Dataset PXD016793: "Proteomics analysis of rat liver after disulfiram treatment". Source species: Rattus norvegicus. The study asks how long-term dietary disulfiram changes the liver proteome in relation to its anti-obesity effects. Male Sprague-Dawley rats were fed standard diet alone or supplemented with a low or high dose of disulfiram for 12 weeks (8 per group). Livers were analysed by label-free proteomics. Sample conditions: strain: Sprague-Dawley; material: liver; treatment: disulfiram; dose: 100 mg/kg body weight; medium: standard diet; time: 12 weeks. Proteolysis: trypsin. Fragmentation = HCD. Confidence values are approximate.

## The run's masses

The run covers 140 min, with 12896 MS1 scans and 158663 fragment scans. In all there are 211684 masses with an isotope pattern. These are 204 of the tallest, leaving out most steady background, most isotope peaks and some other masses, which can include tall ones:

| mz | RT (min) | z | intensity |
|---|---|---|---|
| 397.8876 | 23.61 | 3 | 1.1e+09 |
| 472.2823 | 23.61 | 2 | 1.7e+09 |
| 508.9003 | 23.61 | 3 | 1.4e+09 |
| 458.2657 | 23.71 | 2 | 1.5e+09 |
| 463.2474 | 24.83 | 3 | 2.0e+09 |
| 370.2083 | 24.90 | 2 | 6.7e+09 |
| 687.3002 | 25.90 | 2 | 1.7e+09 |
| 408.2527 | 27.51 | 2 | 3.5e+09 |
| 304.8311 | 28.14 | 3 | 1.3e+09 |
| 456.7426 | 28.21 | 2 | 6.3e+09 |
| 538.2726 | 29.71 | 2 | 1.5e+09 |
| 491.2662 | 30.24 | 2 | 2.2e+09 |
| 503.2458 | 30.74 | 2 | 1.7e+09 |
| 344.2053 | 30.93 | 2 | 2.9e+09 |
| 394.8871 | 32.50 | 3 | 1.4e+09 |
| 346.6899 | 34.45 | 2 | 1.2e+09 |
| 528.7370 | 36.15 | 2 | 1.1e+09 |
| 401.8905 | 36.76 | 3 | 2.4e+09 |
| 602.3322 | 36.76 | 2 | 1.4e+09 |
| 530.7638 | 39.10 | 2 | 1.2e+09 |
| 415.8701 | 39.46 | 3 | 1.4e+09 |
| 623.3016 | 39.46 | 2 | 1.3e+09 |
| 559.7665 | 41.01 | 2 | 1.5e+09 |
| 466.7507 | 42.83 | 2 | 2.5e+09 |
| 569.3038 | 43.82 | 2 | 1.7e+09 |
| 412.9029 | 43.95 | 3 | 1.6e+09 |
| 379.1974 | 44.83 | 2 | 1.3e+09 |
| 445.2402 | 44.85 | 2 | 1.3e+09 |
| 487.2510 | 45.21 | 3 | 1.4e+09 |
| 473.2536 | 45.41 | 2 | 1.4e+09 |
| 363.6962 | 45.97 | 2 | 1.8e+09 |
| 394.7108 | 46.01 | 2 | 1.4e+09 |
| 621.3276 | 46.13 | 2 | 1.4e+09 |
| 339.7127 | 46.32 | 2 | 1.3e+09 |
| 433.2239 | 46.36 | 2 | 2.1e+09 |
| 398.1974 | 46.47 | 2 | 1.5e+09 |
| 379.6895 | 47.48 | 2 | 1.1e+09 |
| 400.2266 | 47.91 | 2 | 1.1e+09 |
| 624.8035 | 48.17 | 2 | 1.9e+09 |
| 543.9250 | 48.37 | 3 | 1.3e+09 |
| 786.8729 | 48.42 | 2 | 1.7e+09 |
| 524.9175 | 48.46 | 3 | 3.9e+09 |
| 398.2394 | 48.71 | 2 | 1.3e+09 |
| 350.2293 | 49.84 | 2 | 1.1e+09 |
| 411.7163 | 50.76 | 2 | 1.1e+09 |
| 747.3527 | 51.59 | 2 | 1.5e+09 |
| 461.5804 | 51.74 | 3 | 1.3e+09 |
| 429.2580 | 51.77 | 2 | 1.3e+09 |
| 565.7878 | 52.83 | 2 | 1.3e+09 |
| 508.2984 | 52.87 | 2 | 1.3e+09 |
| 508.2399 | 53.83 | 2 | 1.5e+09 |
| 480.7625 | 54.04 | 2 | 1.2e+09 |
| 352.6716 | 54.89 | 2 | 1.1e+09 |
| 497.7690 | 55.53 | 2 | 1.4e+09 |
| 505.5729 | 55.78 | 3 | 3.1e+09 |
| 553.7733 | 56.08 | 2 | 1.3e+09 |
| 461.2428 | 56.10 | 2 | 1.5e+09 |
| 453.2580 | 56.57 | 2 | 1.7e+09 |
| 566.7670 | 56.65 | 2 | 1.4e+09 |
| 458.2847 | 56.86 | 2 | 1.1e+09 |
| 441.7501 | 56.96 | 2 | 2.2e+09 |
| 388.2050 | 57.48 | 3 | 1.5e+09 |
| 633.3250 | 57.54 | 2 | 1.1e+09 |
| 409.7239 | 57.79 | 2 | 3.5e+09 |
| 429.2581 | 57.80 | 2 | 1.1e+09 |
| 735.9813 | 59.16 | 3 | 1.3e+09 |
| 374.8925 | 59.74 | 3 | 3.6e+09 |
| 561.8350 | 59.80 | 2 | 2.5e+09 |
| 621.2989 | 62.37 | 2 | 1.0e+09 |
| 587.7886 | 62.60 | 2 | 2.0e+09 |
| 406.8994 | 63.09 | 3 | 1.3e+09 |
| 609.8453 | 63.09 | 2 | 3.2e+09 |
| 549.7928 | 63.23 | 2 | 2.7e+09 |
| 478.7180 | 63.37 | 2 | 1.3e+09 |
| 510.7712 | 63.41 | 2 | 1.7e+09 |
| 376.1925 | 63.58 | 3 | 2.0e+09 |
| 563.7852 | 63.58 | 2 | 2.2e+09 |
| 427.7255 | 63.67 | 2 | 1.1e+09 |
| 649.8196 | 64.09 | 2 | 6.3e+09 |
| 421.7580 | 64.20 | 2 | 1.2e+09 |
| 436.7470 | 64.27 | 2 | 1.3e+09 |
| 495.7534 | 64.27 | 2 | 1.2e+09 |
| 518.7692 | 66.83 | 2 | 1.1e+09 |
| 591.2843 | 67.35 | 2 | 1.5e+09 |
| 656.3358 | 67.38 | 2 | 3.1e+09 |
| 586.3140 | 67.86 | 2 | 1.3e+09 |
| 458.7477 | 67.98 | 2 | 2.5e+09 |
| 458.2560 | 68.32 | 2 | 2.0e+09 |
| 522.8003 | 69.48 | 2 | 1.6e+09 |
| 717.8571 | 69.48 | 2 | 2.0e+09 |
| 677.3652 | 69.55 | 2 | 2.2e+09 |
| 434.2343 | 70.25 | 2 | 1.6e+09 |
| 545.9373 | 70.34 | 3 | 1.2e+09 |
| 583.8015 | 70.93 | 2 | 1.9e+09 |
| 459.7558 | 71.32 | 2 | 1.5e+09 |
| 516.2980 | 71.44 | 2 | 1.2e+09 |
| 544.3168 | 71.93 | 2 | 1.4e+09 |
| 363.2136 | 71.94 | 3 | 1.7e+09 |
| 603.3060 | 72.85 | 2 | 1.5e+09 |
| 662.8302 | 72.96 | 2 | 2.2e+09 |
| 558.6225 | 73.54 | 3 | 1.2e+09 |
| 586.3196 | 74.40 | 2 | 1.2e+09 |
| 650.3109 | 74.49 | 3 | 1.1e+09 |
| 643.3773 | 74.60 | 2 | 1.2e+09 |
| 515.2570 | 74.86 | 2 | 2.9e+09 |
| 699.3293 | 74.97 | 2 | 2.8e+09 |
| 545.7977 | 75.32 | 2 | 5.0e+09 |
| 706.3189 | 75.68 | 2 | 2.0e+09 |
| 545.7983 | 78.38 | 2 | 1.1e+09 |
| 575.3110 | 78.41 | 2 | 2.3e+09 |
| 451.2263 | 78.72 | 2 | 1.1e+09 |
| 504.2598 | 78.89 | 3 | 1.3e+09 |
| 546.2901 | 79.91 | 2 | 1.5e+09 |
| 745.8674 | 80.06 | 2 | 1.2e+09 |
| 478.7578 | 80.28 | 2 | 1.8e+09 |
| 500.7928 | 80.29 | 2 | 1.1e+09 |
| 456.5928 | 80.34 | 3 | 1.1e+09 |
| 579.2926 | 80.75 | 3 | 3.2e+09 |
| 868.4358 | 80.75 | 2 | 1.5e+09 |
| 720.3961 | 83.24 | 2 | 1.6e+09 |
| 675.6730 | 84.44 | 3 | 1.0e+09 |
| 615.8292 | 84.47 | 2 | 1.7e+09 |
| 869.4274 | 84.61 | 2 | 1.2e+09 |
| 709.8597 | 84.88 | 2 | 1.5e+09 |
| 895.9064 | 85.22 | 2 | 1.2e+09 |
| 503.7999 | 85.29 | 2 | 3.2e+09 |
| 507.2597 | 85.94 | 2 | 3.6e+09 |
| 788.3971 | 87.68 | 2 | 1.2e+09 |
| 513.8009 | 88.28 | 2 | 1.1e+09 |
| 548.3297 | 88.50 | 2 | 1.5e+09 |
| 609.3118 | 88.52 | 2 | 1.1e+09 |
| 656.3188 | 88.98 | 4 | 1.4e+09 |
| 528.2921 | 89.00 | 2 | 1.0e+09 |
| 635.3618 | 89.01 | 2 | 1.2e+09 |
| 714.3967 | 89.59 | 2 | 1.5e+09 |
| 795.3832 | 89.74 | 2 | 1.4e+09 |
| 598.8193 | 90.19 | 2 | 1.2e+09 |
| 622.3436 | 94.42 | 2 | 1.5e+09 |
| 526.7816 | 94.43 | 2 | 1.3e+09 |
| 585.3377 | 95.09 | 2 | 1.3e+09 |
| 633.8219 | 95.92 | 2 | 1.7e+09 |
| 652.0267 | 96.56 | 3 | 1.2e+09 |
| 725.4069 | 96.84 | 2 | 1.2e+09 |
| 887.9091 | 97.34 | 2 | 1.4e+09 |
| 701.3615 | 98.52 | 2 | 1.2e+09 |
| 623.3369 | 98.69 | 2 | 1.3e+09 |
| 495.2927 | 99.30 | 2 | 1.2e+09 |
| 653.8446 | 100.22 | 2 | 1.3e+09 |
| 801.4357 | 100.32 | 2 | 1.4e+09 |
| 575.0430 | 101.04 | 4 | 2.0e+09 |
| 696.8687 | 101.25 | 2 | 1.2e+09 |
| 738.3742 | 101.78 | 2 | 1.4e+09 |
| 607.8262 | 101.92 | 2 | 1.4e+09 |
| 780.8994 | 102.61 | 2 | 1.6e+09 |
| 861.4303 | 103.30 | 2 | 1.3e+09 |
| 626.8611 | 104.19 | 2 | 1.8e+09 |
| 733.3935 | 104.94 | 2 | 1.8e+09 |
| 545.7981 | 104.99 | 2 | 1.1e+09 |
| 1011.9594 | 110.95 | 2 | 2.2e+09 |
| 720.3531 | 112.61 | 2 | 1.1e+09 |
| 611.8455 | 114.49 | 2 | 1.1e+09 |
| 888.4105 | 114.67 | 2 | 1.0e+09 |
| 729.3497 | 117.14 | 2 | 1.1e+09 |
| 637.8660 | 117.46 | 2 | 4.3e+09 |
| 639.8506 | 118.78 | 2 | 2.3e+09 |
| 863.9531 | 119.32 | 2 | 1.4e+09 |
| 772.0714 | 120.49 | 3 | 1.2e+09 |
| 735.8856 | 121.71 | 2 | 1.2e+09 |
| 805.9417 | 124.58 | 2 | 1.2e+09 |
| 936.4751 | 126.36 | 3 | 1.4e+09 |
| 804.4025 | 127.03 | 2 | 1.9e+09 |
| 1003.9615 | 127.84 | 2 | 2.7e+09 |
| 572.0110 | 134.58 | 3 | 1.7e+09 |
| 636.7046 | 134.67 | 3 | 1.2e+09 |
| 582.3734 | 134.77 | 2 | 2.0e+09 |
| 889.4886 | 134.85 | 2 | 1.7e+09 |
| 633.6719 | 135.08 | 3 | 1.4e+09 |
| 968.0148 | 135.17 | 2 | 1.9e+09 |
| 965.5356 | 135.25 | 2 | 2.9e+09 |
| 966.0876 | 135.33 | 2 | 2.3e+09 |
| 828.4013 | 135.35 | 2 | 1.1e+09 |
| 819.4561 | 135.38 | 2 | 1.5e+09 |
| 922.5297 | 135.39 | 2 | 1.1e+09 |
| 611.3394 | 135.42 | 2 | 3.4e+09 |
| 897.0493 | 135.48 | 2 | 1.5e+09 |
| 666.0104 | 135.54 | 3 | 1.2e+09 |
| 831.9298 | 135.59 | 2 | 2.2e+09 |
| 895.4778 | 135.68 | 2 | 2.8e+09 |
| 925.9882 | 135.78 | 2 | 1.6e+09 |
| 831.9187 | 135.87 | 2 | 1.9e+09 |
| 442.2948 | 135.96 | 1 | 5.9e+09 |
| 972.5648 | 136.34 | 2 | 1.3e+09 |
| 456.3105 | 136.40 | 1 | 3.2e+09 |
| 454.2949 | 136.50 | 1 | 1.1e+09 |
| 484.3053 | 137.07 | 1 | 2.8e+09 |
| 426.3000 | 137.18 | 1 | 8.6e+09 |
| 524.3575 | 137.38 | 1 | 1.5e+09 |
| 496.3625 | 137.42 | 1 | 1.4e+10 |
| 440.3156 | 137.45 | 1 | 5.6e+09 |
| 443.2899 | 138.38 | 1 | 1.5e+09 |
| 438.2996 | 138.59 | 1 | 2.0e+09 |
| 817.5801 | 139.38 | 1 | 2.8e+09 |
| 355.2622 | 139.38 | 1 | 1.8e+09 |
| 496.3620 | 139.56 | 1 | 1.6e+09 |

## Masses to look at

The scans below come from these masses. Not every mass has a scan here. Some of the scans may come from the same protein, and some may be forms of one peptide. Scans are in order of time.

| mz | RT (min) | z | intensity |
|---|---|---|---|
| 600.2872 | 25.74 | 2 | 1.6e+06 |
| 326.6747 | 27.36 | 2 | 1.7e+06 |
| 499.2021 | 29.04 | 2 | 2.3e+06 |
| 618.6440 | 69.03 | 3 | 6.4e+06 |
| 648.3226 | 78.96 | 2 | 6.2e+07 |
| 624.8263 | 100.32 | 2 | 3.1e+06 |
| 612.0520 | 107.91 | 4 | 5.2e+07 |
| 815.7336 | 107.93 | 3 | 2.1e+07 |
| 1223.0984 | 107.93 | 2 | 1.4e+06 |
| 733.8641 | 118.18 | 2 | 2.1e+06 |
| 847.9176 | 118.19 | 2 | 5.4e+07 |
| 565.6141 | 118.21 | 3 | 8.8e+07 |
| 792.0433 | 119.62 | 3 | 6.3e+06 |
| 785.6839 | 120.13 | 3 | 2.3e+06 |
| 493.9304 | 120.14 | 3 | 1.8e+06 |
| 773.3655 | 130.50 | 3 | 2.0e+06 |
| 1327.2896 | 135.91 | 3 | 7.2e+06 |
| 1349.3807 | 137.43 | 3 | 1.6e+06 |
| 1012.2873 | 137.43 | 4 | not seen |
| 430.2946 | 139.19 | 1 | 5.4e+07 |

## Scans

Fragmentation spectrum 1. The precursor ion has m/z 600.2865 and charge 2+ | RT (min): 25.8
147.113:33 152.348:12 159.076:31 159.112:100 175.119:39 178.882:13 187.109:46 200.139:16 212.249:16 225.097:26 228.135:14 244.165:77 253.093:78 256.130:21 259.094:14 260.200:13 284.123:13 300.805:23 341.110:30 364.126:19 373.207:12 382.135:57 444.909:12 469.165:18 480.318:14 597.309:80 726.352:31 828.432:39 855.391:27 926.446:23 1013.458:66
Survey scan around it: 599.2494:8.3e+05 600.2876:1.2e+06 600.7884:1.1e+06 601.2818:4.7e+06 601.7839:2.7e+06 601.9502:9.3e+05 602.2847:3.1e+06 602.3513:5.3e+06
Interpreted peaks:
159.076: internal SA
159.112: a(2)
175.119: y(1)
187.109: b(2)
225.097: internal SH
256.130: b(3)-H2O
259.094: internal EE
597.309: y(5)
726.352: y(6)
855.391: y(7)
926.446: y(8)
1013.458: y(9)
Interpretation: SVSAEEPTSHR
Chance of being right: 99%
Protein: Cytosolic iron-sulfur assembly component 3 (Ciao3, Q5BK18)

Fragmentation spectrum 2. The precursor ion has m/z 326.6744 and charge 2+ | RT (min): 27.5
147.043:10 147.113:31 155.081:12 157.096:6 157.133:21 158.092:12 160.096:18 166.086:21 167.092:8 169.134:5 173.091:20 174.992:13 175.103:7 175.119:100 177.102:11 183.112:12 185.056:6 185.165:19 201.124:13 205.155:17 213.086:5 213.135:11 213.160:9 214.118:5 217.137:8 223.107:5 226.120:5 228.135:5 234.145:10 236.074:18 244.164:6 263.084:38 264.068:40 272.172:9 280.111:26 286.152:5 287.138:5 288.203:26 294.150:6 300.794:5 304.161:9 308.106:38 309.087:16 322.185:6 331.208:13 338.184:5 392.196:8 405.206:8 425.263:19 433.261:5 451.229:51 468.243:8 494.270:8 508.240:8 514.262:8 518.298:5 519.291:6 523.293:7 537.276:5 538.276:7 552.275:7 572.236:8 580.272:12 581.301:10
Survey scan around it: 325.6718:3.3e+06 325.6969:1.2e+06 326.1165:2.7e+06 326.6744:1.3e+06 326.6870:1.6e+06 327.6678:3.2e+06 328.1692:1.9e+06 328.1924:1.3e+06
Interpreted peaks: no assignments
Interpretation: unidentified

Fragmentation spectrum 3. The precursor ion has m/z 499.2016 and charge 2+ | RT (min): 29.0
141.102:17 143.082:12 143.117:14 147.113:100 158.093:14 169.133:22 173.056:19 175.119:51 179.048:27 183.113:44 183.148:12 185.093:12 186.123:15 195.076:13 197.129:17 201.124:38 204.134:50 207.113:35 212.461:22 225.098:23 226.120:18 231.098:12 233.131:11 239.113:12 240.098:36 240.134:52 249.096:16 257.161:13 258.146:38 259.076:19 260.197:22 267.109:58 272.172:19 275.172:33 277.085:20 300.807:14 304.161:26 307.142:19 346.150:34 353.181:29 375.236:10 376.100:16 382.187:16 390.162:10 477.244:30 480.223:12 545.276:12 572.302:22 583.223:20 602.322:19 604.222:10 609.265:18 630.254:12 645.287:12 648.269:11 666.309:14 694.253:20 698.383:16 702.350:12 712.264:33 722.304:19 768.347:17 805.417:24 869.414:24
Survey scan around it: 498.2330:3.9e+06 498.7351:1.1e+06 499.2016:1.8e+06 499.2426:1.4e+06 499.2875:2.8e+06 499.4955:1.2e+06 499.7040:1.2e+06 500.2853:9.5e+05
Interpreted peaks:
173.056: b(2)
179.048: y(1)
258.146: a(3)
307.142: y(2)
583.223: y(4)
648.269: y(5)-CH4SO
694.253: y(5)-H2O
712.264: y(5)
Interpretation: DGLEM(ox)EKC(cam)
Chance of being right: 90%
Protein: Translationally-controlled tumor protein (Tpt1, P63029)

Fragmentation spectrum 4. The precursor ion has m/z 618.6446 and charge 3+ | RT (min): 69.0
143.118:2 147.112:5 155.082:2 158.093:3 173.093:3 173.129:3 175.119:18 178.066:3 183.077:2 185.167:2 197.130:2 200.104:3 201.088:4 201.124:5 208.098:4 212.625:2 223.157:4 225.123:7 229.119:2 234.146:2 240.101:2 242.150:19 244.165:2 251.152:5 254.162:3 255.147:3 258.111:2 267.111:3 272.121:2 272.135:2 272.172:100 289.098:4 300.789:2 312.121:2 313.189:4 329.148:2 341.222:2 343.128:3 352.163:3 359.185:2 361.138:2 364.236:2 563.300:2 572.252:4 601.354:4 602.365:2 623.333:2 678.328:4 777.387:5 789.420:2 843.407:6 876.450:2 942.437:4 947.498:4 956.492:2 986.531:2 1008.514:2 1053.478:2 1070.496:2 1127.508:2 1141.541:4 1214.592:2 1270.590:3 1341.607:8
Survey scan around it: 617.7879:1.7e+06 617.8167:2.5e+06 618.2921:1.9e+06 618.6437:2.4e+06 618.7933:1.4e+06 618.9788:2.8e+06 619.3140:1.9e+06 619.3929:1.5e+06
Interpreted peaks:
158.093: y(1)-NH3
173.093: internal AE-CO
175.119: y(1)
183.077: internal AE-H2O
200.104: internal QA
201.088: internal AE
225.123: b(2)-NH3
242.150: b(2)
254.162: y(2)-H2O
255.147: y(2)-NH3
258.111: internal QE
272.172: y(2)
313.189: b(3)
329.148: internal QAE
352.163: internal HVD
623.333: y(5)
843.407: y(7)
956.492: y(8)
1214.592: b(11)-NH3
Interpretation: LQAEAQEQLGYHVDPR
Chance of being right: 90%
Protein: Large ribosomal subunit protein mL64 (Gadd45gip1, Q5XJW2)

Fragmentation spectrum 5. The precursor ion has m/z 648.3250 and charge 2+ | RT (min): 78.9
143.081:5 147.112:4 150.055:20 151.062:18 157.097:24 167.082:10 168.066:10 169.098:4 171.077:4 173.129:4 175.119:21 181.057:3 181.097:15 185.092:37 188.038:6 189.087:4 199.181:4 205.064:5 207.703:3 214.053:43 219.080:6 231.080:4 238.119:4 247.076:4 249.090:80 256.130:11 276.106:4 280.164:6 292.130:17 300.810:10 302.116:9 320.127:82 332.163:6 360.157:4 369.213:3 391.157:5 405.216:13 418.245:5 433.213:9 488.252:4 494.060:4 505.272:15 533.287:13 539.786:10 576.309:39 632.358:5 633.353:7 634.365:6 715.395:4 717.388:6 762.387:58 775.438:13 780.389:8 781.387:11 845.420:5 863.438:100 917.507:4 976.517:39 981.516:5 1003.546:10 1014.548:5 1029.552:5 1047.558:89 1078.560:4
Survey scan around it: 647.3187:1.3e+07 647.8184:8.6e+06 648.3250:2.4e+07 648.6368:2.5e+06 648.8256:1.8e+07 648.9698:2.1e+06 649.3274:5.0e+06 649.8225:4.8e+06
Interpreted peaks:
157.097: internal GV
175.119: y(1)
185.092: b(2)-CH4SO
219.080: internal M(ox)A
231.080: b(2)-H2O
249.090: b(2)
256.130: b(3)-CH4SO
292.130: a(3)
302.116: b(3)-H2O
320.127: b(3)
332.163: internal M(ox)AL
369.213: b(4)-CH4SO
405.216: a(4)
418.245: y(4)
433.213: b(4)
505.272: y(5)
576.309: y(6)
762.387: y(7)
845.420: y(8)-H2O
863.438: y(8)
976.517: y(9)
1029.552: y(10)-H2O
1047.558: y(10)
Interpretation: TM(ox)ALTWASSGVR
Chance of being right: 99%
Protein: Peroxisomal trans-2-enoyl-CoA reductase (Pecr, Q9WVK3)

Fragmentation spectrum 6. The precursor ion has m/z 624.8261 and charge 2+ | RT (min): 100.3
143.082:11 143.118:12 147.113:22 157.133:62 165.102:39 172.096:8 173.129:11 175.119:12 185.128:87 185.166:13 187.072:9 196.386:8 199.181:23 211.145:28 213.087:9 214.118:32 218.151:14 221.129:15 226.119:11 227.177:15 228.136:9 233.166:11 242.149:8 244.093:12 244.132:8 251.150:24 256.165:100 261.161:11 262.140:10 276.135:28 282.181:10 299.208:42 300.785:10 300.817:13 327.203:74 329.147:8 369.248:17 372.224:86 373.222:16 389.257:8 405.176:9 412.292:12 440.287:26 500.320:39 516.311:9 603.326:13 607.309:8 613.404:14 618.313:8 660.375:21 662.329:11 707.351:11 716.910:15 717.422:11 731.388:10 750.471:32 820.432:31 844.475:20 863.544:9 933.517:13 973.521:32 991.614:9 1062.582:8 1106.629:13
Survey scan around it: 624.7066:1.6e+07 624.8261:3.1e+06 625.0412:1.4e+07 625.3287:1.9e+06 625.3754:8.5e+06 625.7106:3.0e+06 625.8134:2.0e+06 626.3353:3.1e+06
Interpreted peaks:
147.113: y(1)
244.132: y(2)-H2O
262.140: y(2)
276.135: b(2)
405.176: b(3)
618.313: y(5)
731.388: y(6)
844.475: y(7)
973.521: y(8)
Interpretation: FQELLQDLDK
Chance of being right: 90%
Protein: Large ribosomal subunit protein mL64 (Gadd45gip1, Q5XJW2)
Further peaks fit a co-eluting peptide: LAAAILGGVDQIHIKPGAK (3+), giving b(2) 185.128, y(2) 218.151, b(3) 256.165, b(4) 327.203, y(4) 372.224, b(5) 440.287, y(5) 500.320, y(6) 613.404, y(8) 863.544, y(10) 1106.629

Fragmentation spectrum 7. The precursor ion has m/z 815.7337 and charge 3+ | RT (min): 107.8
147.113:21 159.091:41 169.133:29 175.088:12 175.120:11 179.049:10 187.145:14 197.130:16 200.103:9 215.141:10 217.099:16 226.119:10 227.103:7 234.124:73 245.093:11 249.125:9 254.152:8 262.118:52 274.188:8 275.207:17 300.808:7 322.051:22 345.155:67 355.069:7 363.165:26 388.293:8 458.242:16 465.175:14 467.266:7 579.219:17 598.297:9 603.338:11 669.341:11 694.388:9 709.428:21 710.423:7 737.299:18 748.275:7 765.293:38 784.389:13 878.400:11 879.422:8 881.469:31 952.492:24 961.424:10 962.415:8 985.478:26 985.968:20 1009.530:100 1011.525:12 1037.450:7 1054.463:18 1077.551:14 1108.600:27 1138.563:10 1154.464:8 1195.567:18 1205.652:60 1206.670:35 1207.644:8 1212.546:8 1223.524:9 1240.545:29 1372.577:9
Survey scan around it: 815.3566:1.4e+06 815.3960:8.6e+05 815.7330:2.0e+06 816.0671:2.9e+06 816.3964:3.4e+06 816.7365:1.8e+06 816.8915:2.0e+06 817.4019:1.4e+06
Interpreted peaks:
147.113: y(1)
159.091: immonium W
169.133: internal PV-CO
187.145: internal TI-CO
197.130: internal PV
215.141: internal TI
234.124: a(2)
245.093: b(2)-NH3
249.125: internal FT
254.152: internal PVG
262.118: b(2)
275.207: y(2)
345.155: b(3)-H2O
363.165: b(3)
388.293: y(3)
458.242: b(4)-H2O
465.175: internal PDHD
579.219: internal PDHDN
603.338: y(12)++
709.428: y(6)
765.293: internal PDHDNW
879.422: y(16)++
881.469: y(8)
952.492: y(9)
985.478: y(18)++
1009.530: y(10)
1037.450: b(9)-NH3
1054.463: b(9)
1108.600: y(11)
1205.652: y(12)
1212.546: a(10)
1223.524: b(10)-NH3
1240.545: b(10)
Interpretation: NFTIPDHDNWPVGAGDSSFIKK
Chance of being right: 99%
Protein: Peroxisomal trans-2-enoyl-CoA reductase (Pecr, Q9WVK3)

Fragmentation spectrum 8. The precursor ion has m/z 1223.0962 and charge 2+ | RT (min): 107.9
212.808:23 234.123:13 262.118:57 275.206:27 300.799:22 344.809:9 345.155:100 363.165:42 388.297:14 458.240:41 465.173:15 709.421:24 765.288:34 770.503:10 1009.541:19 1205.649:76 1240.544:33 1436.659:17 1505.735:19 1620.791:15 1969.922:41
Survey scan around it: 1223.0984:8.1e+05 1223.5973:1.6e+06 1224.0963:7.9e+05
The same neutral mass as scan 7, in a different charge state and at about the same time. The peaks in common include that scan's b(2), b(3), b(10), y(2), y(3), y(6), y(10) and y(12).
Interpreted peaks:
234.123: a(2)
262.118: b(2)
275.206: y(2)
345.155: b(3)-H2O
363.165: b(3)
388.297: y(3)
458.240: b(4)-H2O
465.173: internal PDHD
709.421: y(6)
765.288: internal PDHDNW
1009.541: y(10)
1205.649: y(12)
1240.544: b(10)
1436.659: b(12)
1620.791: y(15)
1969.922: y(18)
Interpretation: NFTIPDHDNWPVGAGDSSFIKK
Chance of being right: 90%
Protein: Peroxisomal trans-2-enoyl-CoA reductase (Pecr, Q9WVK3)

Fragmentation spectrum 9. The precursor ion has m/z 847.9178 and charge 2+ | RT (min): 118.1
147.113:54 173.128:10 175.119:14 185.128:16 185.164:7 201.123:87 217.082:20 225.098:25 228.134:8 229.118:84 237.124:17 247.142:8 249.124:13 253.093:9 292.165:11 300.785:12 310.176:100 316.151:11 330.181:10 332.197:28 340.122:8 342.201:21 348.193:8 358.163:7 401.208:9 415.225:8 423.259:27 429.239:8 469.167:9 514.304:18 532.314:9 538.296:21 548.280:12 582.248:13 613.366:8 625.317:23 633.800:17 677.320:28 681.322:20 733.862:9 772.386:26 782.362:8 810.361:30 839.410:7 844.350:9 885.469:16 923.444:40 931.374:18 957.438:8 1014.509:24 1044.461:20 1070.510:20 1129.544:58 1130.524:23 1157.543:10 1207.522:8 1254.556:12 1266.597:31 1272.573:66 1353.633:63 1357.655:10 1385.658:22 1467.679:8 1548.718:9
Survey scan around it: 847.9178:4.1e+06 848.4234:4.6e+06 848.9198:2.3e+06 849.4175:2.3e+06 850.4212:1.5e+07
Interpreted peaks:
147.113: y(1)
201.123: a(2)
225.098: internal SH
229.118: b(2)
253.093: internal HD
292.165: y(2)-H2O
310.176: y(2)
316.151: internal SDI
330.181: internal LFS-H2O
340.122: internal SHD
342.201: b(3)
348.193: internal LFS
358.163: internal DEL
423.259: y(3)
429.239: b(4)
469.167: internal SHDE
548.280: b(5)-H2O
625.317: y(5)
633.800: y(10)++
677.320: y(11)++
681.322: b(6)
733.862: y(12)++
772.386: y(6)
782.362: a(7)
810.361: b(7)
839.410: precursor-NH3++
885.469: y(7)
923.444: b(8)
1014.509: y(8)
1070.510: b(9)
1129.544: y(9)
1157.543: b(10)
1254.556: b(11)-H2O
1266.597: y(10)
1272.573: b(11)
1353.633: y(11)
1357.655: a(12)
1385.658: b(12)
1548.718: b(13)
Interpretation: DLISHDELFSDIYK
Chance of being right: 99%
Protein: Translationally-controlled tumor protein (Tpt1, P63029)

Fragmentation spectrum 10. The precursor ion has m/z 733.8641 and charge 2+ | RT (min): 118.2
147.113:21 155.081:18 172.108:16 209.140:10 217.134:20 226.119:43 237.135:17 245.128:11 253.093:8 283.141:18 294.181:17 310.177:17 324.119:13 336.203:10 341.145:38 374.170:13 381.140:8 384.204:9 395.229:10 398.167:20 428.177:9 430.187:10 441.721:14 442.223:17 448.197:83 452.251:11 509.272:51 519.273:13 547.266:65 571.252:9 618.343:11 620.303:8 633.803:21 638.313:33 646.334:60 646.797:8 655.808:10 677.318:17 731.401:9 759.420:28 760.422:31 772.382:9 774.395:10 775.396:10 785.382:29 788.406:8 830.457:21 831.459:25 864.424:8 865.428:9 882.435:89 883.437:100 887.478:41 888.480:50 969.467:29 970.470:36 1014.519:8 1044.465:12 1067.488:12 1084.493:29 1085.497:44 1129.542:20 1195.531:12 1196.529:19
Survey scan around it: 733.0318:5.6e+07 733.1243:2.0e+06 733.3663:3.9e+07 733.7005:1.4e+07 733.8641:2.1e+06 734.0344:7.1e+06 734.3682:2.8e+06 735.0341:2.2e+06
Compared with scan 9, this peptide measures about 228.11 Da lighter. The peaks in common include scan 9's y(1), y(2), y(6), y(8), y(9), y(10)++ and y(11)++. Shifted by that mass: that scan's b(11) to 1044.465 (b(9) here).
Interpreted peaks:
147.113: y(1)
310.177: y(2)
633.803: y(10)++
677.318: y(11)++
772.382: y(6)
1014.519: y(8)
1044.465: b(9)
1129.542: y(9)
Interpretation: ISHDELFSDIYK
Chance of being right: 90%
Protein: Translationally-controlled tumor protein (Tpt1, P63029)

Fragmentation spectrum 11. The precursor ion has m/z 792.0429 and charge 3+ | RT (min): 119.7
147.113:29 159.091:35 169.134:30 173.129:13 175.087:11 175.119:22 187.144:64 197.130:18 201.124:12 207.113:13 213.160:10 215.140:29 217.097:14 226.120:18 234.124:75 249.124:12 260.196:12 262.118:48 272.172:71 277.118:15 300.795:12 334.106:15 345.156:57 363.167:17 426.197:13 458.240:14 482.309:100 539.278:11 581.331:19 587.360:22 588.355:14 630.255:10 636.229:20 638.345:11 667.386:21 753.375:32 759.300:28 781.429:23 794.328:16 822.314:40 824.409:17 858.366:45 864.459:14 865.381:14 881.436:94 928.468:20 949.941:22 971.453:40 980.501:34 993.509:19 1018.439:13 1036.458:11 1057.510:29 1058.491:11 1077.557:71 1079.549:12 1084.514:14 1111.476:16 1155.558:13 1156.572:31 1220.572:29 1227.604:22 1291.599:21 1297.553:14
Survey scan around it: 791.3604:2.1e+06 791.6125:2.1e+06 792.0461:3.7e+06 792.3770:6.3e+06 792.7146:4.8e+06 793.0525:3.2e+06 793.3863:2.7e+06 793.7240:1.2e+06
Compared with scan 7, this peptide measures about 71.07 Da lighter. The peaks in common include that scan's b(2), b(3) and y(1). Moved by the same mass, divided by the ion's charge: that scan's y(9) to 881.436, y(18)++ to 949.941 (y(17)++ here).
Interpreted peaks:
147.113: y(1)
159.091: immonium W
234.124: a(2)
260.196: y(2)
262.118: b(2)
345.156: b(3)-H2O
363.167: b(3)
458.240: b(4)-H2O
539.278: y(11)++
581.331: y(5)
753.375: y(7)
822.314: internal PDH(cam)DNW
824.409: y(8)
865.381: b(7)-NH3
881.436: y(9)
949.941: y(17)++
980.501: y(10)
1077.557: y(11)
1111.476: b(9)
1297.553: b(10)
Interpretation: NFTIPDH(cam)DNWPVGAGDSSFIK
Chance of being right: 65%
Could also be: something unlisted [35%]
Protein: Peroxisomal trans-2-enoyl-CoA reductase (Pecr, Q9WVK3), if the peptide is right

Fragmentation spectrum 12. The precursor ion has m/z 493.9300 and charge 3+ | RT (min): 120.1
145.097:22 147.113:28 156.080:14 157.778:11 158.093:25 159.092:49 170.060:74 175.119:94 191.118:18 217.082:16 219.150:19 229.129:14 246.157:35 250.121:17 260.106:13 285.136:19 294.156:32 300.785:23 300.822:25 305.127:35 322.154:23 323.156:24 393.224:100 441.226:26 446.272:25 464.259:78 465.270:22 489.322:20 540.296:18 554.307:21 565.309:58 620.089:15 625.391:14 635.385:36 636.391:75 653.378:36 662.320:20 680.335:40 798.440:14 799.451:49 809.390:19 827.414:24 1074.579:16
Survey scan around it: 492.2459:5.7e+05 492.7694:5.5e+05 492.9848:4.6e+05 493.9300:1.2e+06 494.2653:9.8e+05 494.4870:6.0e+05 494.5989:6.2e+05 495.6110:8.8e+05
Interpreted peaks:
158.093: y(1)-NH3
175.119: y(1)
217.082: internal DT
229.129: y(2)-NH3
246.157: y(2)
285.136: internal HF
294.156: internal GVH
393.224: y(3)
441.226: internal GVHF
464.259: y(4)
554.307: b(5)
565.309: y(5)
653.378: b(6)
662.320: y(6)-H2O
680.335: y(6)
809.390: y(7)-H2O
827.414: y(7)
Interpretation: IGVHFVFDTAFAR
Chance of being right: 99%
Protein: Cytosolic iron-sulfur assembly component 3 (Ciao3, Q5BK18)

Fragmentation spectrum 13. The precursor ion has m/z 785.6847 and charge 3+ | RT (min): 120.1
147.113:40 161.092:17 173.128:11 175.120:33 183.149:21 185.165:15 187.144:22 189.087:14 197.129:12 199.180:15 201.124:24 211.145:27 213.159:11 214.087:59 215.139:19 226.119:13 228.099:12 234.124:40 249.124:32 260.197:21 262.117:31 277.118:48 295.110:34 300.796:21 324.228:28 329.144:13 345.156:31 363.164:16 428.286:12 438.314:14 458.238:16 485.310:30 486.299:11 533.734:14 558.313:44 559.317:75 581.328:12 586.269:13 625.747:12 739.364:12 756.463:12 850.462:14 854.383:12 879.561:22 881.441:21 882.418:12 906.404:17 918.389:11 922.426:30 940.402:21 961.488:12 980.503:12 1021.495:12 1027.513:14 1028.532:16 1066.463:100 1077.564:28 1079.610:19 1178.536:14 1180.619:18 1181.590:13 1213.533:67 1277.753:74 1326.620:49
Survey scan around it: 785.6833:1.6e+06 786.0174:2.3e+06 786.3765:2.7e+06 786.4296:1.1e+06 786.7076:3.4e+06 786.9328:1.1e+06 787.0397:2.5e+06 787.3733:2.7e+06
Interpreted peaks:
147.113: y(1)
234.124: a(2)
260.197: y(2)
262.117: b(2)
345.156: b(3)-H2O
363.164: b(3)
458.238: b(4)-H2O
581.328: y(5)
881.441: y(9)
940.402: y(17)++
980.503: y(10)
1077.564: y(11)
Interpretation: NFTIPDHDNWPVGAGDSSFIK and a calcium ion in place of two protons (+37.947 Da), position not fixed by the fragments
Chance of being right: 40%
Could also be: something unlisted [60%]
Protein: Peroxisomal trans-2-enoyl-CoA reductase (Pecr, Q9WVK3), if the peptide is right

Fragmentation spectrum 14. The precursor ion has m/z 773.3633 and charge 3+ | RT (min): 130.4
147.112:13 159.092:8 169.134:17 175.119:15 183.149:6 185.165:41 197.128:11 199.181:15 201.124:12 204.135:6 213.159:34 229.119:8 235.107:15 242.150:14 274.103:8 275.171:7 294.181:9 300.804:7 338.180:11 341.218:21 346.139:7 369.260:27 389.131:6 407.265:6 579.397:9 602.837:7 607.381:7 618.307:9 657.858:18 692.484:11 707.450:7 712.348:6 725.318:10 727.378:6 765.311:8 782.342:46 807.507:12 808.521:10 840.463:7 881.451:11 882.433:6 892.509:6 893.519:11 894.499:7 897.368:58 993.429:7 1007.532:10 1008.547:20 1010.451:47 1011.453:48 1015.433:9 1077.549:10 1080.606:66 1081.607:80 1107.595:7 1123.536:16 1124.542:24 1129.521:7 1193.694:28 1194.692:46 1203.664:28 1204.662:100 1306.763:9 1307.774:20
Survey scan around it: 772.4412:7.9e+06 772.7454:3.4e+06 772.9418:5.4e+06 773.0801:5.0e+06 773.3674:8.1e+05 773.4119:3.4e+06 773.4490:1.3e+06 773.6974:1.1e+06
Interpreted peaks: no assignments
Interpretation: no peptide assigned

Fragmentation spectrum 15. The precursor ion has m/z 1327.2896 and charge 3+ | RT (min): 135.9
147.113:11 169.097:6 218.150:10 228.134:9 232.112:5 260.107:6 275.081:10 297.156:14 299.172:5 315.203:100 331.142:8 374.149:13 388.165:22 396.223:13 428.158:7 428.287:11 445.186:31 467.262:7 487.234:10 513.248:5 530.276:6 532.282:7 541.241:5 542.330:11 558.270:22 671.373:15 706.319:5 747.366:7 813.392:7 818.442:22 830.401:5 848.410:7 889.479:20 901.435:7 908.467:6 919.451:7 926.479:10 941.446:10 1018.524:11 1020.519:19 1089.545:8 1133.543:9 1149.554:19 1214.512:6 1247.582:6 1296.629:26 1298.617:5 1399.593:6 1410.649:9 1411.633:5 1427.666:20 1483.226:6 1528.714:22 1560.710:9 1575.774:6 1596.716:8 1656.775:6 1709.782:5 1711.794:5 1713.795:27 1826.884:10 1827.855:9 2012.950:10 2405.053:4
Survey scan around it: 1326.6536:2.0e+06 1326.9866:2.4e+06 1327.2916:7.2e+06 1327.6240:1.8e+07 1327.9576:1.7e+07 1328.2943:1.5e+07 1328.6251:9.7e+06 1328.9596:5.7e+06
Interpreted peaks:
147.113: y(1)
169.097: internal AP
218.150: y(2)
228.134: b(2)
232.112: internal C(cam)V-CO
260.107: internal C(cam)V
275.081: internal NC(cam)
299.172: internal LGQ
315.203: y(3)
331.142: internal C(cam)VA
374.149: internal NC(cam)V
388.165: b(3)
396.223: internal NIPA
428.287: y(4)
445.186: internal NC(cam)VA
487.234: b(4)
530.276: a(5)
541.241: b(5)-NH3
542.330: y(5)
558.270: b(5)
671.373: y(6)
813.392: b(8)
818.442: y(7)
889.479: y(8)
908.467: b(9)-H2O
926.479: b(9)
1020.519: y(9)
1089.545: b(10)
1149.554: y(10)
1296.629: y(11)
1410.649: y(12)-NH3
1427.666: y(12)
1528.714: y(13)
1575.774: b(15)
1656.775: y(14)
1711.794: y(31)++
1713.795: y(15)
1826.884: y(16)
2012.950: y(18)
Interpretation: INC(cam)VAPGTIYSQTAVDNYGELGQTMFEMAFENIPAK
Chance of being right: 99%
Protein: Peroxisomal trans-2-enoyl-CoA reductase (Pecr, Q9WVK3)

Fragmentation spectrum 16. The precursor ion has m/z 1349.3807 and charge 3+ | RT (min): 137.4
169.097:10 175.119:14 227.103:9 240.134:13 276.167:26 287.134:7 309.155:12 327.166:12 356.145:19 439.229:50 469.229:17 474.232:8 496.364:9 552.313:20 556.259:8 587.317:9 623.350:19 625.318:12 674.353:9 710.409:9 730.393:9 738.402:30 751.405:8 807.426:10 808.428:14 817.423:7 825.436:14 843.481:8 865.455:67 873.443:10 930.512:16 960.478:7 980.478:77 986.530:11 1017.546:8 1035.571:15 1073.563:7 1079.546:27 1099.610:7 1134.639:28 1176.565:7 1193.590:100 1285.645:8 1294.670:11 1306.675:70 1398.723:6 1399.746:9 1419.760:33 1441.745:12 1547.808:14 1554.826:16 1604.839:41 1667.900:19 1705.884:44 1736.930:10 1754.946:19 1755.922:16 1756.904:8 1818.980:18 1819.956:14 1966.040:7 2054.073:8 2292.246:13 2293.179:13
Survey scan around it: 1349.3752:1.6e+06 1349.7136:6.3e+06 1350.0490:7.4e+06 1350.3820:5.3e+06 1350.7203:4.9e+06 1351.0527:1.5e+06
Interpreted peaks:
169.097: internal PA
175.119: y(1)
227.103: internal PE
240.134: internal PAA
276.167: y(2)
287.134: internal TGQ
327.166: internal SPAA
356.145: internal PEE
439.229: y(3)
469.229: internal LPEE
474.232: internal PAASF
552.313: y(4)
556.259: internal PEEIS
587.317: internal PAASFI
623.350: y(5)
625.318: b(6)
710.409: a(7)
730.393: internal PLVC(cam)FL
738.402: b(7)
751.405: y(6)
807.426: b(8)-H2O
808.428: y(7)
825.436: b(8)
865.455: y(8)
980.478: y(9)
1035.571: b(10)
1079.546: y(10)
1134.639: b(11)
1176.565: y(11)-NH3
1193.590: y(11)
1294.670: b(12)
1306.675: y(12)
1419.760: y(13)
1441.745: b(13)
1547.808: y(14)
1554.826: b(14)
1604.839: y(15)
1667.900: b(15)
1705.884: y(16)
1736.930: b(16)-H2O
1754.946: b(16)
1818.980: y(17)
1966.040: y(18)
Interpretation: VGLPEEISPLVC(cam)FLLSPAASFITGQLINVDGGQALYTR
Chance of being right: 99%
Protein: Peroxisomal trans-2-enoyl-CoA reductase (Pecr, Q9WVK3)

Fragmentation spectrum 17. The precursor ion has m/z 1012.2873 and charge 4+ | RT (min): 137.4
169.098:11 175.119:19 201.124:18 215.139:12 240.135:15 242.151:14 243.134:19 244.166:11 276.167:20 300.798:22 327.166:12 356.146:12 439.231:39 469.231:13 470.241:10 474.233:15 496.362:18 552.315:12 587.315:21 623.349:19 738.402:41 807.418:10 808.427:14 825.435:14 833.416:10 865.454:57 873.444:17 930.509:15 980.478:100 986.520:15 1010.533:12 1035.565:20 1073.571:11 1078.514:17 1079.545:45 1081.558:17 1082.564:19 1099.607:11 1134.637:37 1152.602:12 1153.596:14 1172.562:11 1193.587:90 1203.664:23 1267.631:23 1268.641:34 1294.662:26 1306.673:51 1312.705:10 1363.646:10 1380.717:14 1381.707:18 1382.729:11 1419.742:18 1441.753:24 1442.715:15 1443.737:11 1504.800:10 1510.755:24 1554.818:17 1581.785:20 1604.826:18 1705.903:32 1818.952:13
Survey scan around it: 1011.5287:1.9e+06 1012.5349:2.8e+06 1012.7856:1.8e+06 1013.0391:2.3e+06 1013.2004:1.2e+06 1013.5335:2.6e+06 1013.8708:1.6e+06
The same neutral mass as scan 16, in a different charge state and at about the same time. Recurring here: scan 16's y(9), y(10), y(11), y(12), y(13), y(15), y(16) and y(17).
Interpreted peaks:
169.098: internal PA
175.119: y(1)
215.139: internal IT
240.135: internal PAA
242.151: internal QL
243.134: internal EI
276.167: y(2)
327.166: internal SPAA
356.146: internal PEE
439.231: y(3)
469.231: internal LPEE
470.241: internal PLVC(cam)
474.233: internal PAASF
552.315: y(4)
587.315: internal PAASFI
623.349: y(5)
738.402: b(7)
807.418: b(8)-H2O
808.427: y(7)
825.435: b(8)
865.454: y(8)
980.478: y(9)
1035.565: b(10)
1079.545: y(10)
1134.637: b(11)
1193.587: y(11)
1294.662: b(12)
1306.673: y(12)
1419.742: y(13)
1441.753: b(13)
1554.818: b(14)
1604.826: y(15)
1705.903: y(16)
1818.952: y(17)
Interpretation: VGLPEEISPLVC(cam)FLLSPAASFITGQLINVDGGQALYTR
Chance of being right: 99%
Protein: Peroxisomal trans-2-enoyl-CoA reductase (Pecr, Q9WVK3)
Further peaks fit a co-eluting peptide: TVIQAEIDAAAELIDFFR (2+), giving b(2) 201.124, y(8) 1010.533, y(10) 1152.602, y(11) 1267.631, y(12) 1380.717

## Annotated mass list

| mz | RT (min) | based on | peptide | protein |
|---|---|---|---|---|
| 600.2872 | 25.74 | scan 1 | SVSAEEPTSHR | Ciao3 |
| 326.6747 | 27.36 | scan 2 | unlabelled | - |
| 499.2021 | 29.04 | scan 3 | DGLEM(ox)EKC(cam) | Tpt1 |
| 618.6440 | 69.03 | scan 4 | LQAEAQEQLGYHVDPR | Gadd45gip1 |
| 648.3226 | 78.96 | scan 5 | TM(ox)ALTWASSGVR | Pecr |
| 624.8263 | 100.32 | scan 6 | FQELLQDLDK | Gadd45gip1 |
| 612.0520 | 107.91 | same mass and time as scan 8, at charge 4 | NFTIPDHDNWPVGAGDSSFIKK | Pecr |
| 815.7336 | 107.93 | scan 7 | NFTIPDHDNWPVGAGDSSFIKK | Pecr |
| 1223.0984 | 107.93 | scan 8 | NFTIPDHDNWPVGAGDSSFIKK | Pecr |
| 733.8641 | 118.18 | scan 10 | ISHDELFSDIYK | Tpt1 |
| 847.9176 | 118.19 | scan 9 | DLISHDELFSDIYK | Tpt1 |
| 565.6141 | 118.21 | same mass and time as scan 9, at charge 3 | DLISHDELFSDIYK | Tpt1 |
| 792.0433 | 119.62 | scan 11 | NFTIPDH(cam)DNWPVGAGDSSFIK (uncertain) | Pecr, if the peptide is right |
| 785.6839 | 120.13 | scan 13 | NFTIPDHDNWPVGAGDSSFIK plus a calcium ion in place of two protons (+37.947 Da), site not determined (only a guess) | Pecr, if the peptide is right |
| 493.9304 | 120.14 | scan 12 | IGVHFVFDTAFAR | Ciao3 |
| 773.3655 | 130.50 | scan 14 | unlabelled | - |
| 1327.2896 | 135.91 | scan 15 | INC(cam)VAPGTIYSQTAVDNYGELGQTMFEMAFENIPAK | Pecr |
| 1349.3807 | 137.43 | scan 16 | VGLPEEISPLVC(cam)FLLSPAASFITGQLINVDGGQALYTR | Pecr |
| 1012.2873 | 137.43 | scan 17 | VGLPEEISPLVC(cam)FLLSPAASFITGQLINVDGGQALYTR | Pecr |
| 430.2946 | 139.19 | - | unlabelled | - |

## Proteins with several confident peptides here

- Scans 1 and 12: 2 peptides of Cytosolic iron-sulfur assembly component 3 (Ciao3, Q5BK18). These scans cover residues 146-158 and 302-312 of its 476 residues.
- Scans 3, 9 and 10: 3 peptides of Translationally-controlled tumor protein (Tpt1, P63029). These scans cover residues 6-19 and 165-172 of its 172 residues.
- Scans 4 and 6: 2 peptides of Large ribosomal subunit protein mL64 (Gadd45gip1, Q5XJW2). These scans cover residues 156-171 and 175-184 of its 228 residues.
- Scans 5, 7, 8, 15, 16 and 17: 4 peptides of Peroxisomal trans-2-enoyl-CoA reductase (Pecr, Q9WVK3). These scans cover residues 184-231 and 233-292 of its 303 residues. Scans 11 and 13 may belong here too.